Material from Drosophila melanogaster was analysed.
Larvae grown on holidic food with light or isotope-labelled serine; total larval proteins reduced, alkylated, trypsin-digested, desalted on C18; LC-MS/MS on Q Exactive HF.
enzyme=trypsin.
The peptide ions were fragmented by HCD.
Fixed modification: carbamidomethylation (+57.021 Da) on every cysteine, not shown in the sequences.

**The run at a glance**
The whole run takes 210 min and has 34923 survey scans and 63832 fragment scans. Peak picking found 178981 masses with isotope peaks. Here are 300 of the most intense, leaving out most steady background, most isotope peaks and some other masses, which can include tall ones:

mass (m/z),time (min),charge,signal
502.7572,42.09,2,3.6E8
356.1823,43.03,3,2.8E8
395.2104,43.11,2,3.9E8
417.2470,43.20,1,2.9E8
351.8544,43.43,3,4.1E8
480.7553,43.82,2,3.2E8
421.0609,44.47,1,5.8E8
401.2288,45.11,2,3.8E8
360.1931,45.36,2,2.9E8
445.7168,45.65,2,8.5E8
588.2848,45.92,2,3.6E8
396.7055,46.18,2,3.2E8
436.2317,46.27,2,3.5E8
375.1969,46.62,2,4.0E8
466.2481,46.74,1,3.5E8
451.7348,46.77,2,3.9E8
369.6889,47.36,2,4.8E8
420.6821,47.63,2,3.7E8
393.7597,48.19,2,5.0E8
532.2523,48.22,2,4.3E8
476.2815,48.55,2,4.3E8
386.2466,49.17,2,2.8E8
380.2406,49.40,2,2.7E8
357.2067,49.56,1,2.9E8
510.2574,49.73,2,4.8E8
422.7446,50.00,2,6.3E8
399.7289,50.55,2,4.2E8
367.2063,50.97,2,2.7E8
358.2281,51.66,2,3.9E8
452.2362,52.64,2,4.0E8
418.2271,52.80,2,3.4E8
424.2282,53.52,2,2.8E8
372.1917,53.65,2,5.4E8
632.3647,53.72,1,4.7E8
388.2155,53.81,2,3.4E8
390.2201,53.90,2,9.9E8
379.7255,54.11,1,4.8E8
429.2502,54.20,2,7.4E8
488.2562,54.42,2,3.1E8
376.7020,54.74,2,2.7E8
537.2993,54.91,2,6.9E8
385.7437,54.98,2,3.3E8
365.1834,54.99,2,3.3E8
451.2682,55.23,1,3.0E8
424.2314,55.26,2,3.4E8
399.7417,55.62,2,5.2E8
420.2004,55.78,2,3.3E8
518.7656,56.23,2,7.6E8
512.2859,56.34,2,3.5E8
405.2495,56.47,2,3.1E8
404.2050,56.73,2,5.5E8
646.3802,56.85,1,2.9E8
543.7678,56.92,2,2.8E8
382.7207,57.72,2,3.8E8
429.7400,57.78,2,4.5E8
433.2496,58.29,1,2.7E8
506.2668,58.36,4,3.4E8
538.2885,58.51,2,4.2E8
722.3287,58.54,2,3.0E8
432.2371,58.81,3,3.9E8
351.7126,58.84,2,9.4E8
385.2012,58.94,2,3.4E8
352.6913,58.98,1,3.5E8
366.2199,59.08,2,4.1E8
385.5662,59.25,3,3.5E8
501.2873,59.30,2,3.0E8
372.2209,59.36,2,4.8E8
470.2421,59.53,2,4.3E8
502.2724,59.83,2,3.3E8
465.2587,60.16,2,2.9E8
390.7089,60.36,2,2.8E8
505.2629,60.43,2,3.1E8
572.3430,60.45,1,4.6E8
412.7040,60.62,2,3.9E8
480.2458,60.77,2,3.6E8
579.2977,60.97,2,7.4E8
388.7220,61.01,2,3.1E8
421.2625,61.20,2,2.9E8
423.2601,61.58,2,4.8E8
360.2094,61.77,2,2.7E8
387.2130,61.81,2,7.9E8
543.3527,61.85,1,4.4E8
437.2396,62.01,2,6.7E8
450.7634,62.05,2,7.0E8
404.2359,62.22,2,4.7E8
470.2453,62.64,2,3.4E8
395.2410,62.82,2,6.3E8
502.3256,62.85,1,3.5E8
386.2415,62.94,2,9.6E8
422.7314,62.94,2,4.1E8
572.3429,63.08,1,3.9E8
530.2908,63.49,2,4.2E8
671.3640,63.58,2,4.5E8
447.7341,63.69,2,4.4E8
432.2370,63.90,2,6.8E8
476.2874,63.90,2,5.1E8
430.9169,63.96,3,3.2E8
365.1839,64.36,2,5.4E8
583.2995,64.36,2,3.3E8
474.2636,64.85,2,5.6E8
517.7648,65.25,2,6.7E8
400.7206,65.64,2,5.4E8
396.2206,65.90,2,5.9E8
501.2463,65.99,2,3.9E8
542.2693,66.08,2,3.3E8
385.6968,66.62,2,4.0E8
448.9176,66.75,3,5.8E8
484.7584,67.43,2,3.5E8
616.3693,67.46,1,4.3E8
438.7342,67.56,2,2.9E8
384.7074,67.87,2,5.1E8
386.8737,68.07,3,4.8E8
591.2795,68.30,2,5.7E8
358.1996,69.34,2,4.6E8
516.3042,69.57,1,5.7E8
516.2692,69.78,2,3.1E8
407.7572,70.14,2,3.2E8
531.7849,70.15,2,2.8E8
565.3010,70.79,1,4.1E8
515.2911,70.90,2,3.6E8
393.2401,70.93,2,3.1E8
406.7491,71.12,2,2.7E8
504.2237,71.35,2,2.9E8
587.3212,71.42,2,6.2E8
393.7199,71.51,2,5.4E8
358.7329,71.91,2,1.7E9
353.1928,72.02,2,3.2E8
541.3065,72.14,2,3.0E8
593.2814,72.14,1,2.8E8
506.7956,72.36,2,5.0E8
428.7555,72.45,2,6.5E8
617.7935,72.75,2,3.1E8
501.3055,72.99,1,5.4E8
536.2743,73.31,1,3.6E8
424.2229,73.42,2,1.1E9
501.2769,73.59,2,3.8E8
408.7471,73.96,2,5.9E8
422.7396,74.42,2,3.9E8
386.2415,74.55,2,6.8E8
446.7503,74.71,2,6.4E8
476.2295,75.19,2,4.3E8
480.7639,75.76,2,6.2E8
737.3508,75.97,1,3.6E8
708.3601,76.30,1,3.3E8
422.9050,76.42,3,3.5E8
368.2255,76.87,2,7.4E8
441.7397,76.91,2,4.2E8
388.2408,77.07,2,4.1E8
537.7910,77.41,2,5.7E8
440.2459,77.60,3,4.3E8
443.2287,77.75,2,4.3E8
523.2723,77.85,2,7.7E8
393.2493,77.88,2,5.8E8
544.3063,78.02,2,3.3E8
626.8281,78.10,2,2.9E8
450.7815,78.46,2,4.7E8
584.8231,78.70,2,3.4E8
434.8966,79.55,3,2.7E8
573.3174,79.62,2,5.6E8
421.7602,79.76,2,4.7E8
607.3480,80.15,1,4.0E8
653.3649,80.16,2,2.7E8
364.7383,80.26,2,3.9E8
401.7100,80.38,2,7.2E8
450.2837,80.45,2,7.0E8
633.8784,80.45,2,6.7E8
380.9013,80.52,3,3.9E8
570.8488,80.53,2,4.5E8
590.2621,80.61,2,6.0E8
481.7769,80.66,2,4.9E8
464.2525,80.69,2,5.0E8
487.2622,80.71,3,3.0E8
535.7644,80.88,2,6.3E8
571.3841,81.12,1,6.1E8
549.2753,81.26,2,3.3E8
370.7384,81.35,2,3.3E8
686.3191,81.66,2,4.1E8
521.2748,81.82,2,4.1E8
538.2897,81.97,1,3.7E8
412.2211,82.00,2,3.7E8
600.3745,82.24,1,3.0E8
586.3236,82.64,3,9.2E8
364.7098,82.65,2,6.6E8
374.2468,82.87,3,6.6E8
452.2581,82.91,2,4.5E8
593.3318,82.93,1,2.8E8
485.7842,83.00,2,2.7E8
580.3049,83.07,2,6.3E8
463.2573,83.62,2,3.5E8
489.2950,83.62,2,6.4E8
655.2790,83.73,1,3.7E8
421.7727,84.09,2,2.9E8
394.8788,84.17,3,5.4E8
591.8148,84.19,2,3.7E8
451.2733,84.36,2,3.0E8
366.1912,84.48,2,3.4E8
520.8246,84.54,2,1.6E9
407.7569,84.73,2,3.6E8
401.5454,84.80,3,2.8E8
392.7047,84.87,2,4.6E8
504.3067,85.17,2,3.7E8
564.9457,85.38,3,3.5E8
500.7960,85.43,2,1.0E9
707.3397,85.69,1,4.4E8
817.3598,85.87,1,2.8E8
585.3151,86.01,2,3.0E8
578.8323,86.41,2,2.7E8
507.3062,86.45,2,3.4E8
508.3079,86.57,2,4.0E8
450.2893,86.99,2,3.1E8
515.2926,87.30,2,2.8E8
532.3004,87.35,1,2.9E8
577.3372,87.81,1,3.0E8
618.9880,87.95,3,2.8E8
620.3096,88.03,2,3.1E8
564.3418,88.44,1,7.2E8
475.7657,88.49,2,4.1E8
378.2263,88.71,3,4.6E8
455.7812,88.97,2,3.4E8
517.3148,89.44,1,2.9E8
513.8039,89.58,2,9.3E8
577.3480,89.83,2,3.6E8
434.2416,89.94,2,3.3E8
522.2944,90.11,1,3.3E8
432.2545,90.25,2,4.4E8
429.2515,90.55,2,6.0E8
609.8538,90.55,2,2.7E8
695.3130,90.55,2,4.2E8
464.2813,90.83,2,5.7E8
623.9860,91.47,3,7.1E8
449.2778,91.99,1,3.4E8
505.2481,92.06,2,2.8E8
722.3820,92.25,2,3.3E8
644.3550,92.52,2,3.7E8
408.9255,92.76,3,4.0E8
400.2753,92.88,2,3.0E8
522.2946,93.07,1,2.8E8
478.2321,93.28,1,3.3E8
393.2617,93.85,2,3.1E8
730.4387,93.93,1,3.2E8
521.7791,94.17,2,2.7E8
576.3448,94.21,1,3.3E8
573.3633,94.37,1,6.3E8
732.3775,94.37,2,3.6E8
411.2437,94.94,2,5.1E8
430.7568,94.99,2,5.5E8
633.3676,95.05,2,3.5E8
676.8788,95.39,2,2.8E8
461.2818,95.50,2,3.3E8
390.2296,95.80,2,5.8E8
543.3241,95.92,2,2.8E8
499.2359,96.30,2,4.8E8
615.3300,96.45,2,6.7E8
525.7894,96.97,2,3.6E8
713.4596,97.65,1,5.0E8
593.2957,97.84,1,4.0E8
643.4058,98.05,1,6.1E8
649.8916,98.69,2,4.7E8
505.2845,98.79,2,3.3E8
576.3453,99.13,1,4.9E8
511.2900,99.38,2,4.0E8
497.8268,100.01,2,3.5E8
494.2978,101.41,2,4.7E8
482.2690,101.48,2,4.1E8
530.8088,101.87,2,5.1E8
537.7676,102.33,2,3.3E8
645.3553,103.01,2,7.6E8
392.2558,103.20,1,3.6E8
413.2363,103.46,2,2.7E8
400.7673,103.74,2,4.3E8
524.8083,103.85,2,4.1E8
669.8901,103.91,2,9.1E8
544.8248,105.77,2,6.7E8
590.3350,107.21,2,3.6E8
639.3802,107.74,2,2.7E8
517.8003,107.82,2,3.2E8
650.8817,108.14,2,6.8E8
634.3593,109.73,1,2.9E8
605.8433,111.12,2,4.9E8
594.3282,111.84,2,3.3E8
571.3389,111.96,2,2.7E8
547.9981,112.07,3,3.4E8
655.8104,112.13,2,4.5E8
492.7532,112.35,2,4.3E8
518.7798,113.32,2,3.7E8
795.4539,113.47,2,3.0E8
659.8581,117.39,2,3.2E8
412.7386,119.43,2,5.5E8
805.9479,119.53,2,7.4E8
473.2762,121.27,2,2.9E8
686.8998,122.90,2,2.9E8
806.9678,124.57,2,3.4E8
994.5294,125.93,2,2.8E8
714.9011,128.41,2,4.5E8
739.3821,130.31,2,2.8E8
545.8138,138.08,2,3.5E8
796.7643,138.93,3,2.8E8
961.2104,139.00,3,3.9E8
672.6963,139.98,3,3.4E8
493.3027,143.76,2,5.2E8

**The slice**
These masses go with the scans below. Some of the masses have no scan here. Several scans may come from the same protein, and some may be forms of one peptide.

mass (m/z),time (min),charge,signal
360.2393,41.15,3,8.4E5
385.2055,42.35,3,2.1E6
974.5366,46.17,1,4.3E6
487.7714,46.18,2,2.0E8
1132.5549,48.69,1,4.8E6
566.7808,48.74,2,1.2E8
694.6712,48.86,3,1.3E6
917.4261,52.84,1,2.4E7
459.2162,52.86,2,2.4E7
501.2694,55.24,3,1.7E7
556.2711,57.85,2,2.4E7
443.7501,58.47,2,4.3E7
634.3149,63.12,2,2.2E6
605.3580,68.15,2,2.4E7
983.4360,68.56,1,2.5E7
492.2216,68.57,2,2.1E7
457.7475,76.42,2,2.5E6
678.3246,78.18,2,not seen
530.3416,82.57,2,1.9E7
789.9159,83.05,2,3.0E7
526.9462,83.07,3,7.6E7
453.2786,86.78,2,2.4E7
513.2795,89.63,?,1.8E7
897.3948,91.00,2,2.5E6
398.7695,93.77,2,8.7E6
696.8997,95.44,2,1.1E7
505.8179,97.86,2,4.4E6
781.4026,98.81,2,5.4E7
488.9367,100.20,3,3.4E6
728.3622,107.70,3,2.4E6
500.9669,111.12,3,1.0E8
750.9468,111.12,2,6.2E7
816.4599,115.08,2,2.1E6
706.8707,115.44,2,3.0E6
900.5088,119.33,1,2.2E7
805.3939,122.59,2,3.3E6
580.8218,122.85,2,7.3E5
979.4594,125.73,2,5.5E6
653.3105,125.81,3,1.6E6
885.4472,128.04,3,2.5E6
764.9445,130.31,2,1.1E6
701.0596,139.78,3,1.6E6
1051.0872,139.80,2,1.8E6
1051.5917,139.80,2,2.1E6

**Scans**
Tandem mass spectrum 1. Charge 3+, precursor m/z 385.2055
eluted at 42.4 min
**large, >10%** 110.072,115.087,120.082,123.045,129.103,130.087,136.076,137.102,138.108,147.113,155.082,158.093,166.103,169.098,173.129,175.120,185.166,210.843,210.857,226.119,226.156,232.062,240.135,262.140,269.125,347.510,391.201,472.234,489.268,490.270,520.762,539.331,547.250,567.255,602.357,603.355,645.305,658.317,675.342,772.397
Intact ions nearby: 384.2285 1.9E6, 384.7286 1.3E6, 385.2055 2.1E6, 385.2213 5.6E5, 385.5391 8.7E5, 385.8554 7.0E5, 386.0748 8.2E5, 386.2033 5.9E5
Proposed peptide: LPGNPKENER
Estimated confidence: high
Protein: RE30975p (CG16787, Q8SYW2)
Fragment annotation: 158.093: y(1)-17 | 175.120: y(1) | 269.125: int PGN | 347.510: y(9)^3+ | 472.234: y(8)^2+ | 520.762: y(9)^2+ | 547.250: y(4) | 658.317: y(5)-17 | 675.342: y(5) | 772.397: y(6)

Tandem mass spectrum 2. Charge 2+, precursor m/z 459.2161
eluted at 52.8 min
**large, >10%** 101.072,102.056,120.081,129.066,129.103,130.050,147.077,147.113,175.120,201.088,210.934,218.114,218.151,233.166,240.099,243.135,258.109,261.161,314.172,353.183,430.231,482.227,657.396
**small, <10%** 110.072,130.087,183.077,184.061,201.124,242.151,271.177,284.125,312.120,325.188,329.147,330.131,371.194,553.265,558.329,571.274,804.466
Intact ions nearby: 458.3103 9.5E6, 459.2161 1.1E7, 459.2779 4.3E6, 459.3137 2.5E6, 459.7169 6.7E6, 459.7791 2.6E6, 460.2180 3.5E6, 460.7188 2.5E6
Proposed peptide: EQLEAEAQ
Estimated confidence: high
Protein: ATP synthase subunit d, mitochondrial (ATPsynD, Q24251)
Fragment annotation: 101.072: immonium Q | 102.056: a(1) | 129.066: y(1)-18 | 130.050: y(1)-17 | 147.077: y(1) | 201.088: y(2)-17 | 218.114: y(2) | 240.099: b(2)-18 | 242.151: int QL | 243.135: int LE | 258.109: b(2) | 314.172: int LEA | 329.147: y(3)-18 | 330.131: y(3)-17 | 353.183: b(3)-18 | 371.194: b(3) | 482.227: b(4)-18 | 553.265: b(5)-18 | 571.274: b(5)

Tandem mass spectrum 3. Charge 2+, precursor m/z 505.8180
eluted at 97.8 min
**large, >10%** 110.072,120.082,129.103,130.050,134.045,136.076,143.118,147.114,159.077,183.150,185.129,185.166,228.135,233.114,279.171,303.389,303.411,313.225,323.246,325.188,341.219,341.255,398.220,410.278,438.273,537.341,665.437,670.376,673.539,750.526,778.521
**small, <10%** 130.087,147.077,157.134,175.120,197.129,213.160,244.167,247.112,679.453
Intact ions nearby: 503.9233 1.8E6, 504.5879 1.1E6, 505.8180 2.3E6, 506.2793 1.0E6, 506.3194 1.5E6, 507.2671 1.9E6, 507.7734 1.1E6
Proposed peptide: KLVPVAGLVD
Estimated confidence: medium
Protein: ATP synthase subunit d, mitochondrial (ATPsynD, Q24251), if the peptide is right
Fragment annotation: 134.045: y(1) | 228.135: int VAG | 233.114: y(2) | 323.246: b(3)-18 | 325.188: int PVAG | 341.219: int VAGL | 341.255: b(3) | 438.273: int PVAGL | 537.341: int PVAGLV | 665.437: b(7) | 670.376: y(7) | 750.526: a(8) | 778.521: b(8)

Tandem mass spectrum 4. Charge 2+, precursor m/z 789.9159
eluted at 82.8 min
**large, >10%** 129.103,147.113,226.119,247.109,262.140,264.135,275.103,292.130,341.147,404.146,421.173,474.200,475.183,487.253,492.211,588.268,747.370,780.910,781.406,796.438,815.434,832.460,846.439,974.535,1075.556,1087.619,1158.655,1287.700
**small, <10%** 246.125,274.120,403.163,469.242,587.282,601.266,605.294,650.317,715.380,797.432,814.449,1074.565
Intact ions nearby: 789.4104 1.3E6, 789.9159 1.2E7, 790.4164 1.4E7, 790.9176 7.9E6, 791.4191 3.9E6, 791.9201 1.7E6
Proposed peptide: QYEALKVPYPQDK
Estimated confidence: high
Protein: ATP synthase subunit d, mitochondrial (ATPsynD, Q24251)
Fragment annotation: 129.103: y(1)-18 | 147.113: y(1) | 226.119: int PQ | 262.140: y(2) | 264.135: a(2) | 274.120: b(2)-18 | 275.103: b(2)-17 | 292.130: b(2) | 341.147: int PQD | 403.163: b(3)-18 | 404.146: b(3)-17 | 421.173: b(3) | 469.242: y(4)-18 | 474.200: b(4)-18 | 475.183: b(4)-17 | 487.253: y(4) | 492.211: b(4) | 587.282: b(5)-18 | 588.268: b(5)-17 | 601.266: int PYPQD | 605.294: b(5) | 650.317: y(5) | 715.380: b(6)-18 | 747.370: y(6) | 780.910: prec-18^2+ | 781.406: prec-17^2+ | 814.449: b(7)-18 | 815.434: b(7)-17 | 832.460: b(7) | 846.439: y(7) | 974.535: y(8) | 1074.565: b(9)-18 | 1075.556: b(9)-17 | 1087.619: y(9) | 1158.655: y(10) | 1287.700: y(11)

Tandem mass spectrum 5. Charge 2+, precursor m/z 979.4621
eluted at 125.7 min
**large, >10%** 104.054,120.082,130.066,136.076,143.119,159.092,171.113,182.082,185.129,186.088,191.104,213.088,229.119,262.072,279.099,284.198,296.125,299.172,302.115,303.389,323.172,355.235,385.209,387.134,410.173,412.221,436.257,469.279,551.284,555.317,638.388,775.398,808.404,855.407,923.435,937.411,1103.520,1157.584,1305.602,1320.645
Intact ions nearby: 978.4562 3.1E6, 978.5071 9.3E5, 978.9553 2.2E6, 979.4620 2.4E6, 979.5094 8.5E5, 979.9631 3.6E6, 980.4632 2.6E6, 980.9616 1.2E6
Proposed peptide: AVLANPECPPQIDWANY
Estimated confidence: fairly high
Protein: ATP synthase subunit d, mitochondrial (ATPsynD, Q24251)
Fragment annotation: 136.076: immonium Y | 143.119: a(2) | 159.092: immonium W | 171.113: b(2) | 182.082: y(1) | 185.129: int LA | 186.088: int AN | 229.119: int ID | 279.099: y(2)-17 | 284.198: b(3) | 296.125: y(2) | 299.172: int LAN | 302.115: int DW | 323.172: int PPQ | 355.235: b(4) | 387.134: int PEC | 436.257: int PPQI | 469.279: b(5) | 551.284: int PPQID | 855.407: b(8) | 1103.520: y(9)

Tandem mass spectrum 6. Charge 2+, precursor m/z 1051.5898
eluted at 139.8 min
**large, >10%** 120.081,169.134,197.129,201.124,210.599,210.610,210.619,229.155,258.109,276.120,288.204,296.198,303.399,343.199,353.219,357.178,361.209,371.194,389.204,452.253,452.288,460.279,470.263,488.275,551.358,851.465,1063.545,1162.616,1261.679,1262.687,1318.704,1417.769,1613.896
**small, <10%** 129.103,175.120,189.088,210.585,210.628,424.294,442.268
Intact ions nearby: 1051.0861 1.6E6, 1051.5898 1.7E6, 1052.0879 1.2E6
Proposed peptide: TSSIVPVVGVVPDFSLSELR at M+1
Estimated confidence: high
Protein: LP09908p (Dmel\CG11095, Q9VY79)
Fragment annotation: 120.081: immonium F | 169.134: int VP-28 | 175.120: y(1) | 189.088: b(2) | 197.129: int VP | 201.124: int SI | 258.109: b(3)-18 | 276.120: b(3) | 288.204: y(2) | 296.198: int VPV | 353.219: int PVVG | 361.209: a(4) | 371.194: b(4)-18 | 389.204: b(4) | 452.288: int PVVGV | 460.279: a(5) | 470.263: b(5)-18 | 488.275: b(5) | 551.358: int PVVGVV | 851.465: y(7) | 1063.545: y(9) | 1162.616: y(10) | 1261.679: y(11) | 1262.687: y(11) isotope | 1318.704: y(12) | 1417.769: y(13) | 1613.896: y(15)

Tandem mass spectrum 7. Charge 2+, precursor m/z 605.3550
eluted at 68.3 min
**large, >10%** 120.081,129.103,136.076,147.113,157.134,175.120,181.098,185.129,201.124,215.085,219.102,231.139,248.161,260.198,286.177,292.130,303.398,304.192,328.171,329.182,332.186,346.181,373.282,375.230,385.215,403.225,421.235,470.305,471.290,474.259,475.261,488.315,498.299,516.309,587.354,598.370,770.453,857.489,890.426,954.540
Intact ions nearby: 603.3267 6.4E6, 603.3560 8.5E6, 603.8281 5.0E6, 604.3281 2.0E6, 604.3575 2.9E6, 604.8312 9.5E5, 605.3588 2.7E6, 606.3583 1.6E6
Proposed peptide: LAAPSTAPVVQR
Estimated confidence: high
Protein: V-type proton ATPase subunit S1 (VhaAC45, Q7JR49)
Fragment annotation: 157.134: a(2) | 175.120: y(1) | 185.129: b(2) | 598.370: y(5) | 770.453: y(7) | 857.489: y(8) | 954.540: y(9)

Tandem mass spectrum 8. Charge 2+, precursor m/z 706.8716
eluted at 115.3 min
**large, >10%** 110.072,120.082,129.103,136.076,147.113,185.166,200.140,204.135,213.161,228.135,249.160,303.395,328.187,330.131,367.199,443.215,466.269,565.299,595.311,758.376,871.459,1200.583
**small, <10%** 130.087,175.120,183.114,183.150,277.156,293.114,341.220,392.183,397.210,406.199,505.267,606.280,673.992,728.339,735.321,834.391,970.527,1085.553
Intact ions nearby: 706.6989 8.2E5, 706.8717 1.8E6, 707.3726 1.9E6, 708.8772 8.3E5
Proposed peptide: LVDDVIYEVYGK
Estimated confidence: high
Protein: Translationally-controlled tumor protein homolog (Tctp, Q9VGS2)
Fragment annotation: 129.103: y(1)-18 | 130.087: y(1)-17 | 136.076: immonium Y | 147.113: y(1) | 185.166: a(2) | 204.135: y(2) | 213.161: b(2) | 249.160: int IY-28 | 277.156: int IY | 293.114: int YE | 328.187: b(3) | 330.131: int VDD | 367.199: y(3) | 392.183: int YEV | 406.199: int IYE | 443.215: b(4) | 466.269: y(4) | 505.267: int VIYE | 595.311: y(5) | 758.376: y(6) | 871.459: y(7) | 970.527: y(8) | 1085.553: y(9) | 1200.583: y(10)

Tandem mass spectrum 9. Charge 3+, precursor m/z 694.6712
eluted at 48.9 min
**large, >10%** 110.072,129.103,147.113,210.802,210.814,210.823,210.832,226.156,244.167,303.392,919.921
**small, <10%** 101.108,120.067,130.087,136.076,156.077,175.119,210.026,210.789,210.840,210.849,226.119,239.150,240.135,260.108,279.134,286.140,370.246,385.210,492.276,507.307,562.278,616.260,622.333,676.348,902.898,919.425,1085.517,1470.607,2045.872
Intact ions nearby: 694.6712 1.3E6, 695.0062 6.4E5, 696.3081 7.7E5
Proposed peptide: KQIHDAFMNHKDEQDPK at M+1
Estimated confidence: fairly high
Protein: Electron transfer flavoprotein regulatory factor 1 homolog (osi, Q9VJG4)
Fragment annotation: 101.108: a(1) | 110.072: immonium H | 129.103: y(1)-18 | 130.087: y(1)-17 | 147.113: y(1) | 226.156: y(2)-18 | 239.150: b(2)-18 | 240.135: b(2)-17 | 244.167: y(2) | 370.246: b(3) | 507.307: b(4) | 622.333: b(5) | 676.348: b(6)-17 | 919.425: b(15)^2+ | 919.921: b(15)^2+ isotope | 1085.517: b(9)

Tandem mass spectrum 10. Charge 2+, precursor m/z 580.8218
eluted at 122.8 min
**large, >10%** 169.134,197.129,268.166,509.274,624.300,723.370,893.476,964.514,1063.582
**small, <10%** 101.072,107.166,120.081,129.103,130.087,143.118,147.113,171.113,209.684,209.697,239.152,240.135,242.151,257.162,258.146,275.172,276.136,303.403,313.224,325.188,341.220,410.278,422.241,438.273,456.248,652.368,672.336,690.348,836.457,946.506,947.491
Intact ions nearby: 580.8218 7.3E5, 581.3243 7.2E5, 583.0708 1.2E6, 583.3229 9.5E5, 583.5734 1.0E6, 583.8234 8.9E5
Proposed peptide: PVAGLVDSFQK
Estimated confidence: high
Protein: ATP synthase subunit d, mitochondrial (ATPsynD, Q24251)
Fragment annotation: 101.072: immonium Q | 120.081: immonium F | 129.103: y(1)-18 | 130.087: y(1)-17 | 143.118: int VA-28 | 147.113: y(1) | 169.134: a(2) | 171.113: int VA | 197.129: b(2) | 242.151: int AGL | 257.162: y(2)-18 | 258.146: y(2)-17 | 268.166: b(3) | 275.172: y(2) | 276.136: int FQ | 325.188: b(4) | 341.220: int VAGL | 410.278: a(5) | 422.241: y(3) | 438.273: b(5) | 509.274: y(4) | 624.300: y(5) | 652.368: b(7) | 723.370: y(6) | 836.457: y(7) | 893.476: y(8) | 946.506: y(9)-18 | 947.491: y(9)-17 | 964.514: y(9) | 1063.582: y(10)

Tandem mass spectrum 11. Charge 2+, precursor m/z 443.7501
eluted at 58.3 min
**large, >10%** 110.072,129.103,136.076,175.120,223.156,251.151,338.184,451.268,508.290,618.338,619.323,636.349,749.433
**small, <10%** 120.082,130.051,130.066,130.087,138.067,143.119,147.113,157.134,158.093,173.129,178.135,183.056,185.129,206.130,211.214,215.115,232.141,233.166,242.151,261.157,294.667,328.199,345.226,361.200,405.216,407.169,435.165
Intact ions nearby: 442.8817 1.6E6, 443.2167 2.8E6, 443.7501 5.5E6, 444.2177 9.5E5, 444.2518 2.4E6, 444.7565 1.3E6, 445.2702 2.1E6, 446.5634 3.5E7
Proposed peptide: HLQYLGR
Estimated confidence: high
Protein: Electron transfer flavoprotein regulatory factor 1 homolog (osi, Q9VJG4)
Fragment annotation: 110.072: immonium H | 136.076: immonium Y | 158.093: y(1)-17 | 175.120: y(1) | 215.115: y(2)-17 | 223.156: a(2) | 232.141: y(2) | 242.151: int LQ | 251.151: b(2) | 328.199: y(3)-17 | 345.226: y(3) | 361.200: b(3)-18 | 405.216: int LQY | 508.290: y(4) | 619.323: y(5)-17 | 636.349: y(5) | 749.433: y(6)

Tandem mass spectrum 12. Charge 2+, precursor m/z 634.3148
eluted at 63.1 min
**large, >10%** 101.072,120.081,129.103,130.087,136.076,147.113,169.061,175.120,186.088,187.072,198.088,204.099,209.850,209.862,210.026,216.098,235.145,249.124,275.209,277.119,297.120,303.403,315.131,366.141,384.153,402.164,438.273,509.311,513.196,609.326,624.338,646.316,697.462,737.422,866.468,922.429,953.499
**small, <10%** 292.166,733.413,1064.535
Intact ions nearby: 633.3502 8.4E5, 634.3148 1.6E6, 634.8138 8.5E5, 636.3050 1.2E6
Proposed peptide: (fo)-ASQSEIDAYKK
Estimated confidence: fairly high
Protein: ATP synthase subunit d, mitochondrial (ATPsynD, Q24251)
Fragment annotation: 101.072: immonium Q | 129.103: y(1)-18 | 130.087: y(1)-17 | 136.076: immonium Y | 147.113: y(1) | 169.061: b(2)-18 | 187.072: b(2) | 198.088: int SQ-18 | 216.098: int SQ | 275.209: y(2) | 292.166: int YK | 297.120: b(3)-18 | 315.131: b(3) | 384.153: b(4)-18 | 402.164: b(4) | 438.273: y(3) | 509.311: y(4) | 513.196: b(5)-18 | 624.338: y(5) | 737.422: y(6) | 866.468: y(7) | 953.499: y(8) | 1064.535: y(9)-17

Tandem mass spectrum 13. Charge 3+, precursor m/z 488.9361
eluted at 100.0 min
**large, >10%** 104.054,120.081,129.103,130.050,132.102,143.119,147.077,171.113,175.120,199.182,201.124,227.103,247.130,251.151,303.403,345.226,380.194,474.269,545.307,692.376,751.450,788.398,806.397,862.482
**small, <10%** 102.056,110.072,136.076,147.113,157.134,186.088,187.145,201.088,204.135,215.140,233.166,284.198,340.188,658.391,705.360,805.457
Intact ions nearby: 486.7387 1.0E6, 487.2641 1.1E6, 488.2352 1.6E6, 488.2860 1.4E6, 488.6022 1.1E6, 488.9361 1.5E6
Proposed peptide: unknown

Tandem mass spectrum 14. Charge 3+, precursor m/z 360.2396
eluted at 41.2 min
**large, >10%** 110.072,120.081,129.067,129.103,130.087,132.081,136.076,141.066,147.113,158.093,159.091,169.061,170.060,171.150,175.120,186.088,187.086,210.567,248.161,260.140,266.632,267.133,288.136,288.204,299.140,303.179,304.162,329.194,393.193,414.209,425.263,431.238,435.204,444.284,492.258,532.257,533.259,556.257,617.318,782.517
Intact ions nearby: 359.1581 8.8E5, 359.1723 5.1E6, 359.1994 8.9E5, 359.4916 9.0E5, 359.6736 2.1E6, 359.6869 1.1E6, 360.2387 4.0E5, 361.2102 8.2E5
Proposed peptide: APKPLKPVTK
Estimated confidence: fairly high
Protein: GH28654p (CG8654-RA, Q7K3M6)
Fragment annotation: 129.103: y(1)-18 | 130.087: y(1)-17 | 147.113: y(1) | 248.161: y(2) | 444.284: y(4) | 782.517: y(7)

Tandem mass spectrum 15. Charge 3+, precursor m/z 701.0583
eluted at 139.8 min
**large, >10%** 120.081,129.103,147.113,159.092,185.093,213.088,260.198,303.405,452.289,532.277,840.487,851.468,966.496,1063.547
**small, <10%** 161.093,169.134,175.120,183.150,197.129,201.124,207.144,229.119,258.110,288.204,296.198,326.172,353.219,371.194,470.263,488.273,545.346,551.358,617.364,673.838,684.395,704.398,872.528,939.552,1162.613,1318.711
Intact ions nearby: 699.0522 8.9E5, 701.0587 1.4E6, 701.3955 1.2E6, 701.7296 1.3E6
Proposed peptide: TSSIVPVVGVVPDFSLSELR
Estimated confidence: high
Protein: LP09908p (Dmel\CG11095, Q9VY79)
Fragment annotation: 120.081: immonium F | 161.093: a(2) | 169.134: int VP-28 | 175.120: y(1) | 185.093: int PD-28 | 197.129: int VP | 201.124: int SI | 213.088: int PD | 258.110: b(3)-18 | 288.204: y(2) | 296.198: int VPV | 353.219: int PVVG | 371.194: b(4)-18 | 452.289: int PVVGV | 470.263: b(5)-18 | 488.273: b(5) | 532.277: y(9)^2+ | 551.358: int PVVGVV | 617.364: y(5) | 684.395: b(7) | 704.398: y(6) | 840.487: b(9) | 851.468: y(7) | 939.552: b(10) | 966.496: y(8) | 1063.547: y(9) | 1162.613: y(10) | 1318.711: y(12)

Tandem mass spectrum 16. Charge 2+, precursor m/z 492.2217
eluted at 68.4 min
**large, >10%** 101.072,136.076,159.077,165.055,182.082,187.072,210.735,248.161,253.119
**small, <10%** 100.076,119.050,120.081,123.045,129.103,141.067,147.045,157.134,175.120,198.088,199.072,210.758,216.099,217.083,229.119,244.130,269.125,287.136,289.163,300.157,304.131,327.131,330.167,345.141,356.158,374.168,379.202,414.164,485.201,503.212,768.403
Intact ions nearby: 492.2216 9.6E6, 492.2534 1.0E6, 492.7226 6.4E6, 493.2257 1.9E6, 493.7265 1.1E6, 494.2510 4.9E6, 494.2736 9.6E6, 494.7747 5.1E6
Proposed peptide: ASQSEIDAY
Estimated confidence: high
Protein: ATP synthase subunit d, mitochondrial (ATPsynD, Q24251)
Fragment annotation: 101.072: immonium Q | 136.076: immonium Y | 141.067: b(2)-18 | 159.077: b(2) | 182.082: y(1) | 187.072: int DA | 198.088: int SQ-18 | 199.072: int SE-18 | 216.099: int SQ | 217.083: int SE | 229.119: int ID | 253.119: y(2) | 269.125: b(3)-18 | 287.136: b(3) | 300.157: int IDA | 327.131: int QSE-18 | 330.167: int SEI | 345.141: int QSE | 356.158: b(4)-18 | 374.168: b(4) | 485.201: b(5)-18 | 503.212: b(5)

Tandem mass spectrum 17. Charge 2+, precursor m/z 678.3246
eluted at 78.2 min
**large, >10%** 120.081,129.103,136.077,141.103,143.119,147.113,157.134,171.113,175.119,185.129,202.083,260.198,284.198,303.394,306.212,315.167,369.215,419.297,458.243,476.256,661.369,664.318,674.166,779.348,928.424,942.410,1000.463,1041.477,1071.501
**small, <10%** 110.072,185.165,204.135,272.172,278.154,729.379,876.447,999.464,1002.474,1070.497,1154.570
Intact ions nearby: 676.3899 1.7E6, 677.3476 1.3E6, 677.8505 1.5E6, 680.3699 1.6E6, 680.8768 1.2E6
Proposed peptide: SNLVYDNNNFR
Estimated confidence: high
Protein: V-type proton ATPase subunit S1 (VhaAC45, Q7JR49)
Fragment annotation: 120.081: immonium F | 136.077: immonium Y | 175.119: y(1) | 202.083: b(2) | 315.167: b(3) | 664.318: y(5) | 779.348: y(6) | 942.410: y(7) | 1041.477: y(8) | 1154.570: y(9)

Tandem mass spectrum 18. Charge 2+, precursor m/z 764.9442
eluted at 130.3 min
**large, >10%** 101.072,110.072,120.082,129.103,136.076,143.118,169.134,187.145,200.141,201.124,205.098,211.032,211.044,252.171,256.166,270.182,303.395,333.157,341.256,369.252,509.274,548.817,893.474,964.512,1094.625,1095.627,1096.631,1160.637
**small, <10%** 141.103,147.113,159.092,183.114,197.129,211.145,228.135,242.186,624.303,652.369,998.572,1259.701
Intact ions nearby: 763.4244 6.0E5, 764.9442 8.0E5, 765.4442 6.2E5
Compared with scan 10, this peptide measures about 368.24 Da heavier. Shared peaks include scan 10's y(1), y(4), y(5), y(8) and y(9).
Proposed peptide: K(fo)LVPVAGLVDSFQK
Estimated confidence: medium
Competing matches: (fo)-KLVPVAGLVDSFQK, very low
Protein: ATP synthase subunit d, mitochondrial (ATPsynD, Q24251), if the peptide is right
Fragment annotation, assuming the first: 101.072: immonium Q | 120.082: immonium F | 129.103: a(1) | 147.113: y(1) | 169.134: int VP-28 | 197.129: int VP | 228.135: int VAG | 242.186: a(2) | 252.171: b(2)-18 | 270.182: b(2) | 341.256: a(3) | 369.252: b(3) | 509.274: y(4) | 624.303: y(5) | 893.474: y(8) | 964.512: y(9) | 1160.637: y(11) | 1259.701: y(12)

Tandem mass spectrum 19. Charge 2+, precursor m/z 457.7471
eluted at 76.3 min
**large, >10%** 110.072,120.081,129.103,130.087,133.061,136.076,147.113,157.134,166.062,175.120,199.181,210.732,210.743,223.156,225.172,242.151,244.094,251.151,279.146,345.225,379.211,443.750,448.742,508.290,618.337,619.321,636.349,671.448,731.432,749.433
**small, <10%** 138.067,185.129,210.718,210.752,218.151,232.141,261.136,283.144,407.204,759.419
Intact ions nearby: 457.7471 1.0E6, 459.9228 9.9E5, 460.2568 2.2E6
Against scan 11, the neutral mass is about 27.99 Da heavier. The peaks in common include that scan's y(1), y(2), y(3), y(4), y(5) and y(6). Shifted by that mass: scan 11's b(2) to 279.146.
Proposed peptide: (fo)-HLQYLGR
Estimated confidence: fairly high
Protein: Electron transfer flavoprotein regulatory factor 1 homolog (osi, Q9VJG4)
Fragment annotation: 110.072: immonium H | 136.076: immonium Y | 138.067: a(1) | 166.062: b(1) | 175.120: y(1) | 232.141: y(2) | 242.151: int LQ | 251.151: a(2) | 261.136: b(2)-18 | 279.146: b(2) | 345.225: y(3) | 379.211: a(3) | 407.204: b(3) | 448.742: prec-18^2+ | 508.290: y(4) | 619.321: y(5)-17 | 636.349: y(5) | 749.433: y(6)

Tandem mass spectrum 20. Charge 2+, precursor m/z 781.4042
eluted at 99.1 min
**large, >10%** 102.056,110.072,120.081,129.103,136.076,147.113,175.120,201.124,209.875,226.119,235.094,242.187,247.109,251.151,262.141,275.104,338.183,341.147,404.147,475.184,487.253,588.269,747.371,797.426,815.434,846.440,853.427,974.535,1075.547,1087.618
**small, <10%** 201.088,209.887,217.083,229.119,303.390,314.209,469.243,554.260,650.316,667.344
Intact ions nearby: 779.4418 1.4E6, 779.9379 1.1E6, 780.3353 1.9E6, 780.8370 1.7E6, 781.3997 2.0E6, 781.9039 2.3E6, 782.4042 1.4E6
Relative to scan 4, this peptide measures about 17.02 Da lighter. The peaks in common include scan 4's y(1), y(2), y(4), y(5), y(6), y(7), y(8) and y(9). Shifted by that mass: scan 4's b(2) to 275.104, b(3) to 404.147, b(4) to 475.184, b(5) to 588.269, b(7) to 815.434.
Proposed peptide: (pyro)-QYEALKVPYPQDK
Estimated confidence: high
Protein: ATP synthase subunit d, mitochondrial (ATPsynD, Q24251)
Fragment annotation: 102.056: immonium E | 129.103: y(1)-18 | 136.076: immonium Y | 147.113: y(1) | 201.088: int EA | 226.119: int PQ | 242.187: int LK | 247.109: a(2) | 262.141: y(2) | 275.104: b(2) | 341.147: int PQD | 404.147: b(3) | 469.243: y(4)-18 | 475.184: b(4) | 487.253: y(4) | 588.269: b(5) | 650.316: y(5) | 747.371: y(6) | 797.426: b(7)-18 | 815.434: b(7) | 846.440: y(7) | 974.535: y(8) | 1075.547: b(9) | 1087.618: y(9)

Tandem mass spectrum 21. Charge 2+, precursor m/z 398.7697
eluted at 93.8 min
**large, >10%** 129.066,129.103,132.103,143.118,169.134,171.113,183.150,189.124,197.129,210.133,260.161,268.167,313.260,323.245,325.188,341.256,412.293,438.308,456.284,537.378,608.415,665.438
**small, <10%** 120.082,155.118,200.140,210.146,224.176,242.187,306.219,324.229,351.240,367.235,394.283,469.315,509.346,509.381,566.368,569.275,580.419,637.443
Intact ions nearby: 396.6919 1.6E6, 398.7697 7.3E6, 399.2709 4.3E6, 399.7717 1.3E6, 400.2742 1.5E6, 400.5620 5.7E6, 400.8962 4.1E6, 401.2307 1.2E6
Proposed peptide: KLVPVAGL
Estimated confidence: high
Protein: ATP synthase subunit d, mitochondrial (ATPsynD, Q24251)
Fragment annotation: 129.066: int AG | 132.103: y(1) | 169.134: int VP-28 | 171.113: y(2)-18 | 189.124: y(2) | 197.129: int VP | 224.176: b(2)-18 | 242.187: b(2) | 260.161: y(3) | 268.167: int PVA | 313.260: a(3) | 323.245: b(3)-18 | 324.229: b(3)-17 | 325.188: int PVAG | 341.256: b(3) | 367.235: int VPVA | 438.308: b(4) | 456.284: y(5) | 509.381: a(5) | 537.378: b(5) | 580.419: a(6) | 608.415: b(6) | 637.443: a(7) | 665.438: b(7)

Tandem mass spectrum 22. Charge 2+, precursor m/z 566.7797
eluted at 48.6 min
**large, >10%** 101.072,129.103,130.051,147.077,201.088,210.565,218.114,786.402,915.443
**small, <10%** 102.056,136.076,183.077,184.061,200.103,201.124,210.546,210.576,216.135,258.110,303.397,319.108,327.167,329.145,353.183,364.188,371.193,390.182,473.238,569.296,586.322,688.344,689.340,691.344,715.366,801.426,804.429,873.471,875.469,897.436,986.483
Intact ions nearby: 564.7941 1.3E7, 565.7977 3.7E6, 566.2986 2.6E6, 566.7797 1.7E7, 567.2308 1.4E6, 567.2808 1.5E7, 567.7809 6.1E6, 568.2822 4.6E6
Against scan 2, the neutral mass is about 215.13 Da heavier. Shared peaks include scan 2's y(1) and y(2). Moved by the same mass: that scan's b(2) to 473.238 (b(4) here), b(3) to 586.322 (b(5) here), b(5) to 786.402 (b(7) here).
Proposed peptide: SKEQLEAEAQ
Estimated confidence: high
Protein: ATP synthase subunit d, mitochondrial (ATPsynD, Q24251)
Fragment annotation: 101.072: immonium Q | 102.056: immonium E | 130.051: y(1)-17 | 147.077: y(1) | 200.103: y(2)-18 | 201.088: y(2)-17 | 216.135: b(2) | 218.114: y(2) | 258.110: int EQ | 327.167: b(3)-18 | 329.145: y(3)-18 | 353.183: int EQL-18 | 371.193: int EQL | 473.238: b(4) | 569.296: b(5)-17 | 586.322: b(5) | 715.366: b(6) | 786.402: b(7) | 897.436: b(8)-18 | 915.443: b(8) | 986.483: b(9)

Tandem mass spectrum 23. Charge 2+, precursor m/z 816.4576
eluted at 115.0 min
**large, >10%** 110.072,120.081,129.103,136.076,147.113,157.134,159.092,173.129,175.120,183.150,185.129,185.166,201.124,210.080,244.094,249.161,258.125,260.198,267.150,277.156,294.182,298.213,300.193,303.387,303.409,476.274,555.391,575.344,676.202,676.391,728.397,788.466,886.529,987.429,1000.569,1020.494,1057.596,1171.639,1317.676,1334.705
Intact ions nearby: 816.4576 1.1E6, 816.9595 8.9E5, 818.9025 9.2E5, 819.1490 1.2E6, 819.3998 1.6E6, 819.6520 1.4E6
Proposed peptide: ALLYNGNPITVTDLK
Estimated confidence: high
Protein: V-type proton ATPase subunit S1 (VhaAC45, Q7JR49)
Fragment annotation: 129.103: y(1)-18 | 136.076: immonium Y | 147.113: y(1) | 157.134: a(2) | 173.129: int TV-28 | 185.129: b(2) | 201.124: int TV | 249.161: int LY-28 | 260.198: y(2) | 277.156: int LY | 298.213: b(3) | 476.274: y(4) | 575.344: y(5) | 676.391: y(6) | 886.529: y(8) | 1000.569: y(9) | 1057.596: y(10) | 1171.639: y(11) | 1317.676: y(12)-17 | 1334.705: y(12)

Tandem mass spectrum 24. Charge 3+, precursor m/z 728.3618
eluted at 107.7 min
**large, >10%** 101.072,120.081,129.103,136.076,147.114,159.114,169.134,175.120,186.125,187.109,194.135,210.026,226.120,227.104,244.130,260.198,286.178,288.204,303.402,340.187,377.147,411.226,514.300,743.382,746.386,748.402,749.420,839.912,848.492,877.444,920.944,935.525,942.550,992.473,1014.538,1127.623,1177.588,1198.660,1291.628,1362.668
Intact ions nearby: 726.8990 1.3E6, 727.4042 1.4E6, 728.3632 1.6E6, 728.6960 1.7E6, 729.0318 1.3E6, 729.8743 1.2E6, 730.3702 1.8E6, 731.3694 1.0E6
Proposed peptide: GSVVYDSLANGKDESFPELR
Estimated confidence: high
Protein: palmitoyl-protein hydrolase (Dmel\CG6567, Q9VGV9)
Fragment annotation: 120.081: immonium F | 136.076: immonium Y | 175.120: y(1) | 226.120: b(3)-18 | 244.130: b(3) | 286.178: int SVV | 288.204: y(2) | 340.187: int PEL | 514.300: y(4) | 748.402: y(6) | 877.444: y(7) | 920.944: y(16)^2+ | 992.473: y(8) | 1177.588: y(10) | 1291.628: y(11) | 1362.668: y(12)

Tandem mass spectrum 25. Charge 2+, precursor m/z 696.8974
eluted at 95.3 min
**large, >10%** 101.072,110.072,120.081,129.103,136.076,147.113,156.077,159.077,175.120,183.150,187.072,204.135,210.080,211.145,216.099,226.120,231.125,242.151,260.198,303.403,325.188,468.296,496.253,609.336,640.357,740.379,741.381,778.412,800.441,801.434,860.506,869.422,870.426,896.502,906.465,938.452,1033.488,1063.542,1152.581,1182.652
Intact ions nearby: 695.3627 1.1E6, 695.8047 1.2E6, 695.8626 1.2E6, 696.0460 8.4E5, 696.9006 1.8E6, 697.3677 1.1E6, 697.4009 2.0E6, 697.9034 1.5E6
Proposed peptide: LPPLENQVQNKL
Estimated confidence: fairly high
Protein: palmitoyl-protein hydrolase (Dmel\CG6567, Q9VGV9)
Fragment annotation: 101.072: immonium Q | 183.150: a(2) | 211.145: b(2) | 260.198: y(2) | 640.357: y(11)^2+ | 1182.652: y(10)

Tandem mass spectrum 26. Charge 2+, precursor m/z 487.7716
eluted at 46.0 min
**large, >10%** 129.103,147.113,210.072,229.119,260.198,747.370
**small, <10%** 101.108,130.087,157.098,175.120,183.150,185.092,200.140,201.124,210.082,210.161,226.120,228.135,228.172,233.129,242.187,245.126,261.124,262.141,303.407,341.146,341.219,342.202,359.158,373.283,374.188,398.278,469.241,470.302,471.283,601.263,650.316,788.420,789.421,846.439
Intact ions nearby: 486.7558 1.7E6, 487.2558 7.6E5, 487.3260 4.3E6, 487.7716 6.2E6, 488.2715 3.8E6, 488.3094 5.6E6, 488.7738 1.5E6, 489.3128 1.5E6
Compared with scan 4, the neutral mass is about 604.29 Da lighter. Shared peaks include that scan's y(1), y(2), y(5), y(6) and y(7). Moved by the same mass: scan 4's b(7) to 228.172 (b(2) here).
Proposed peptide: KVPYPQDK
Estimated confidence: high
Protein: ATP synthase subunit d, mitochondrial (ATPsynD, Q24251)
Fragment annotation: 101.108: a(1) | 129.103: y(1)-18 | 130.087: y(1)-17 | 147.113: y(1) | 210.161: b(2)-18 | 228.172: b(2) | 262.141: y(2) | 341.146: int PQD | 374.188: y(6)^2+ | 469.241: y(4)-18 | 601.263: int PYPQD | 650.316: y(5) | 747.370: y(6) | 846.439: y(7)

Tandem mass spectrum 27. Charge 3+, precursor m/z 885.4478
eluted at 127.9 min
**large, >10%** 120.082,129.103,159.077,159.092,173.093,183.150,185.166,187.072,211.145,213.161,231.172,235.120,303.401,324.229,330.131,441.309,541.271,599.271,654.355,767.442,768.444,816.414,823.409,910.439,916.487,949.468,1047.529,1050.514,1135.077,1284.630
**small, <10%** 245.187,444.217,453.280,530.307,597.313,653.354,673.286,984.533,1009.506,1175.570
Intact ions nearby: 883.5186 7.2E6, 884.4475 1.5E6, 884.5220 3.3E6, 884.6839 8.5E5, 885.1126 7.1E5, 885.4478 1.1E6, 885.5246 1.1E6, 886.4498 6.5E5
Proposed peptide: SALDPLNKPTFWPHTPEEQVGYK
Estimated confidence: low
Protein: ATP synthase subunit d, mitochondrial (ATPsynD, Q24251), if the peptide is right
Fragment annotation: 120.082: immonium F | 129.103: y(1)-18 | 159.077: b(2) | 159.092: immonium W | 453.280: int PLNK | 949.468: y(8) | 1050.514: y(9) | 1284.630: y(11)

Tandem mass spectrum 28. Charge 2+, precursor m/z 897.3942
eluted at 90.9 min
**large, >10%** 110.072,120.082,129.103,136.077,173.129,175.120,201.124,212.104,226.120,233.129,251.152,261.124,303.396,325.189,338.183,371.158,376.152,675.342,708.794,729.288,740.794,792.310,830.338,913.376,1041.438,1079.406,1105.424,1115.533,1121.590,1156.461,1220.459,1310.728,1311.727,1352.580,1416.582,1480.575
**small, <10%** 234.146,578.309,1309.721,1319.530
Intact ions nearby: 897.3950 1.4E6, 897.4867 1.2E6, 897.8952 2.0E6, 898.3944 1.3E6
Proposed peptide: SLLPYDQM(ox)TM(ox)EDYR
Estimated confidence: high
Protein: ATP synthase subunit d, mitochondrial (ATPsynD, Q24251)
Fragment annotation: 136.077: immonium Y | 173.129: a(2) | 175.120: y(1) | 201.124: b(2) | 233.129: int PY-28 | 261.124: int PY | 338.183: y(2) | 376.152: int PYD | 708.794: y(11)-64^2+ | 729.288: y(5) | 740.794: y(11)^2+ | 830.338: y(6) | 913.376: y(7)-64 | 1041.438: y(8)-64 | 1105.424: y(8) | 1156.461: y(9)-64 | 1220.459: y(9) | 1319.530: y(10)-64 | 1416.582: y(11)-64 | 1480.575: y(11)

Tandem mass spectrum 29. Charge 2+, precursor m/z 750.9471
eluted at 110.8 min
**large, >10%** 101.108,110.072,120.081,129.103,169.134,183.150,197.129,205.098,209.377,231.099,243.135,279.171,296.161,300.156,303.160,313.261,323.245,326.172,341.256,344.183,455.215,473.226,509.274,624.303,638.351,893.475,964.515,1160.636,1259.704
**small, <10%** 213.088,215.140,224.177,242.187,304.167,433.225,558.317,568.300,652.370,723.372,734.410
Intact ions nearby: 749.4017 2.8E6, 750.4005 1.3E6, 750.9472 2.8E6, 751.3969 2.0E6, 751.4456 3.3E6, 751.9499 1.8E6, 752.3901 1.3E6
Compared with scan 10, this peptide measures about 340.25 Da heavier. Recurring here: that scan's y(4), y(5), y(6), y(8) and y(9).
Proposed peptide: KLVPVAGLVDSFQK
Estimated confidence: high
Protein: ATP synthase subunit d, mitochondrial (ATPsynD, Q24251)
Fragment annotation: 101.108: a(1) | 120.081: immonium F | 129.103: y(1)-18 | 169.134: int VP-28 | 197.129: int VP | 224.177: b(2)-18 | 242.187: b(2) | 313.261: a(3) | 323.245: b(3)-18 | 341.256: b(3) | 509.274: y(4) | 624.303: y(5) | 723.372: y(6) | 893.475: y(8) | 964.515: y(9) | 1160.636: y(11) | 1259.704: y(12)

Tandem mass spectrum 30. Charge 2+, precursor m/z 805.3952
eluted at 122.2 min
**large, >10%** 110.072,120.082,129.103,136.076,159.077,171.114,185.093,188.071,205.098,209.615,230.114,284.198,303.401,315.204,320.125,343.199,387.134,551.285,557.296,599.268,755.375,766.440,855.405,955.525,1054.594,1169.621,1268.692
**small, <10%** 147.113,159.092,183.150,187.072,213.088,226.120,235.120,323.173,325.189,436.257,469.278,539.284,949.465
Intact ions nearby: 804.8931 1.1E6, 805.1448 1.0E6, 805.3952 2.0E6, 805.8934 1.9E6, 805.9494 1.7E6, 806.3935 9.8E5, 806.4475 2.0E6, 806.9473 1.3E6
Against scan 5, the neutral mass is about 348.13 Da lighter. The peaks in common include scan 5's b(2), b(3), b(5) and b(8). Moved by the same mass: scan 5's y(9) to 755.375 (y(6) here).
Proposed peptide: AVLANPECPPQIDW
Estimated confidence: fairly high
Protein: ATP synthase subunit d, mitochondrial (ATPsynD, Q24251)
Fragment annotation: 159.092: immonium W | 171.114: b(2) | 205.098: y(1) | 284.198: b(3) | 320.125: y(2) | 469.278: b(5) | 755.375: y(6) | 855.405: b(8)

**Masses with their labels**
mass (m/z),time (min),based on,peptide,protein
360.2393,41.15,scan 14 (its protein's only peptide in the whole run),APKPLKPVTK,GH28654p (Q7K3M6) (rests on one peptide)
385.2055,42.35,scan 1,LPGNPKENER,RE30975p (Q8SYW2)
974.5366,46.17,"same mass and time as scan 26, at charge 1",KVPYPQDK,ATPsynD
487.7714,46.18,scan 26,KVPYPQDK,ATPsynD
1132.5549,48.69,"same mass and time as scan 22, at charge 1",SKEQLEAEAQ,ATPsynD
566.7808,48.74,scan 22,SKEQLEAEAQ,ATPsynD
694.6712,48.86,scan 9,KQIHDAFMNHKDEQDPK at M+1,osi
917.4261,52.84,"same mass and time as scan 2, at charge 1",EQLEAEAQ,ATPsynD
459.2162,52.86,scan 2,EQLEAEAQ,ATPsynD
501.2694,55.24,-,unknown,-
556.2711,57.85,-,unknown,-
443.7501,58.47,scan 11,HLQYLGR,osi
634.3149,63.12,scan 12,(fo)-ASQSEIDAYKK,ATPsynD
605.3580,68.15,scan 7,LAAPSTAPVVQR,VhaAC45
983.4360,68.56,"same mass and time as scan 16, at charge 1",ASQSEIDAY,ATPsynD
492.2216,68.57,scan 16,ASQSEIDAY,ATPsynD
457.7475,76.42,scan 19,(fo)-HLQYLGR,osi
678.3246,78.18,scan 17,SNLVYDNNNFR,VhaAC45
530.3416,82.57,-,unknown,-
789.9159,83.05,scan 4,QYEALKVPYPQDK,ATPsynD
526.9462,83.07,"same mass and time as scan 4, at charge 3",QYEALKVPYPQDK,ATPsynD
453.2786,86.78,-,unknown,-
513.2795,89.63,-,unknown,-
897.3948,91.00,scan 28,SLLPYDQM(ox)TM(ox)EDYR,ATPsynD
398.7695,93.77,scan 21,KLVPVAGL,ATPsynD
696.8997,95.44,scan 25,LPPLENQVQNKL,palmitoyl-protein hydrolase (Q9VGV9)
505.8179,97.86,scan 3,KLVPVAGLVD (uncertain),"ATPsynD, if the peptide is right"
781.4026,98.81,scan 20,(pyro)-QYEALKVPYPQDK,ATPsynD
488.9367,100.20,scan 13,unknown,-
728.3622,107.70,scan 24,GSVVYDSLANGKDESFPELR,palmitoyl-protein hydrolase (Q9VGV9)
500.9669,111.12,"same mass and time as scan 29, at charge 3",KLVPVAGLVDSFQK,ATPsynD
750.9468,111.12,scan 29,KLVPVAGLVDSFQK,ATPsynD
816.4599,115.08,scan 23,ALLYNGNPITVTDLK,VhaAC45
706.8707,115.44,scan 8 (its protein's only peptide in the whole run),LVDDVIYEVYGK,Tctp (rests on one peptide)
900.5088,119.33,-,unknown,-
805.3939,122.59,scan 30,AVLANPECPPQIDW,ATPsynD
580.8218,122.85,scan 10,PVAGLVDSFQK,ATPsynD
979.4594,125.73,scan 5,AVLANPECPPQIDWANY,ATPsynD
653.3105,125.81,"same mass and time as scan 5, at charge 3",AVLANPECPPQIDWANY,ATPsynD
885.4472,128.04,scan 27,SALDPLNKPTFWPHTPEEQVGYK (uncertain),"ATPsynD, if the peptide is right"
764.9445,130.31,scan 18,K(fo)LVPVAGLVDSFQK (uncertain),"ATPsynD, if the peptide is right"
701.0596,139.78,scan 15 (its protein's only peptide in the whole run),TSSIVPVVGVVPDFSLSELR,LP09908p (Q9VY79) (rests on one peptide)
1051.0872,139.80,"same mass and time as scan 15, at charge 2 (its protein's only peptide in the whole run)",TSSIVPVVGVVPDFSLSELR,LP09908p (Q9VY79) (rests on one peptide)
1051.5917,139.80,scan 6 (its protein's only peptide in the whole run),TSSIVPVVGVVPDFSLSELR at M+1,LP09908p (Q9VY79) (rests on one peptide)

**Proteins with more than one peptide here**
- Scans 2, 4, 5, 10, 12, 16, 20, 21, 22, 26, 28, 29 and 30: 12 peptides of ATP synthase subunit d, mitochondrial (ATPsynD, Q24251). These scans cover residues 41-57, 59-85, 96-106, 124-137 and 166-175 of its 178 residues. Scans 3, 18 and 27 may belong here too.
- Scans 7, 17 and 23: 3 peptides of V-type proton ATPase subunit S1 (VhaAC45, Q7JR49). These scans cover residues 170-181, 208-222 and 258-268 of its 379 residues.
- Scans 9, 11 and 19: 2 peptides of Electron transfer flavoprotein regulatory factor 1 homolog (osi, Q9VJG4). These scans cover residues 14-20 and 33-49 of its 85 residues.
- Scans 24 and 25: 2 peptides of palmitoyl-protein hydrolase (Dmel\CG6567, Q9VGV9). These scans cover residues 148-167 and 224-235 of its 235 residues.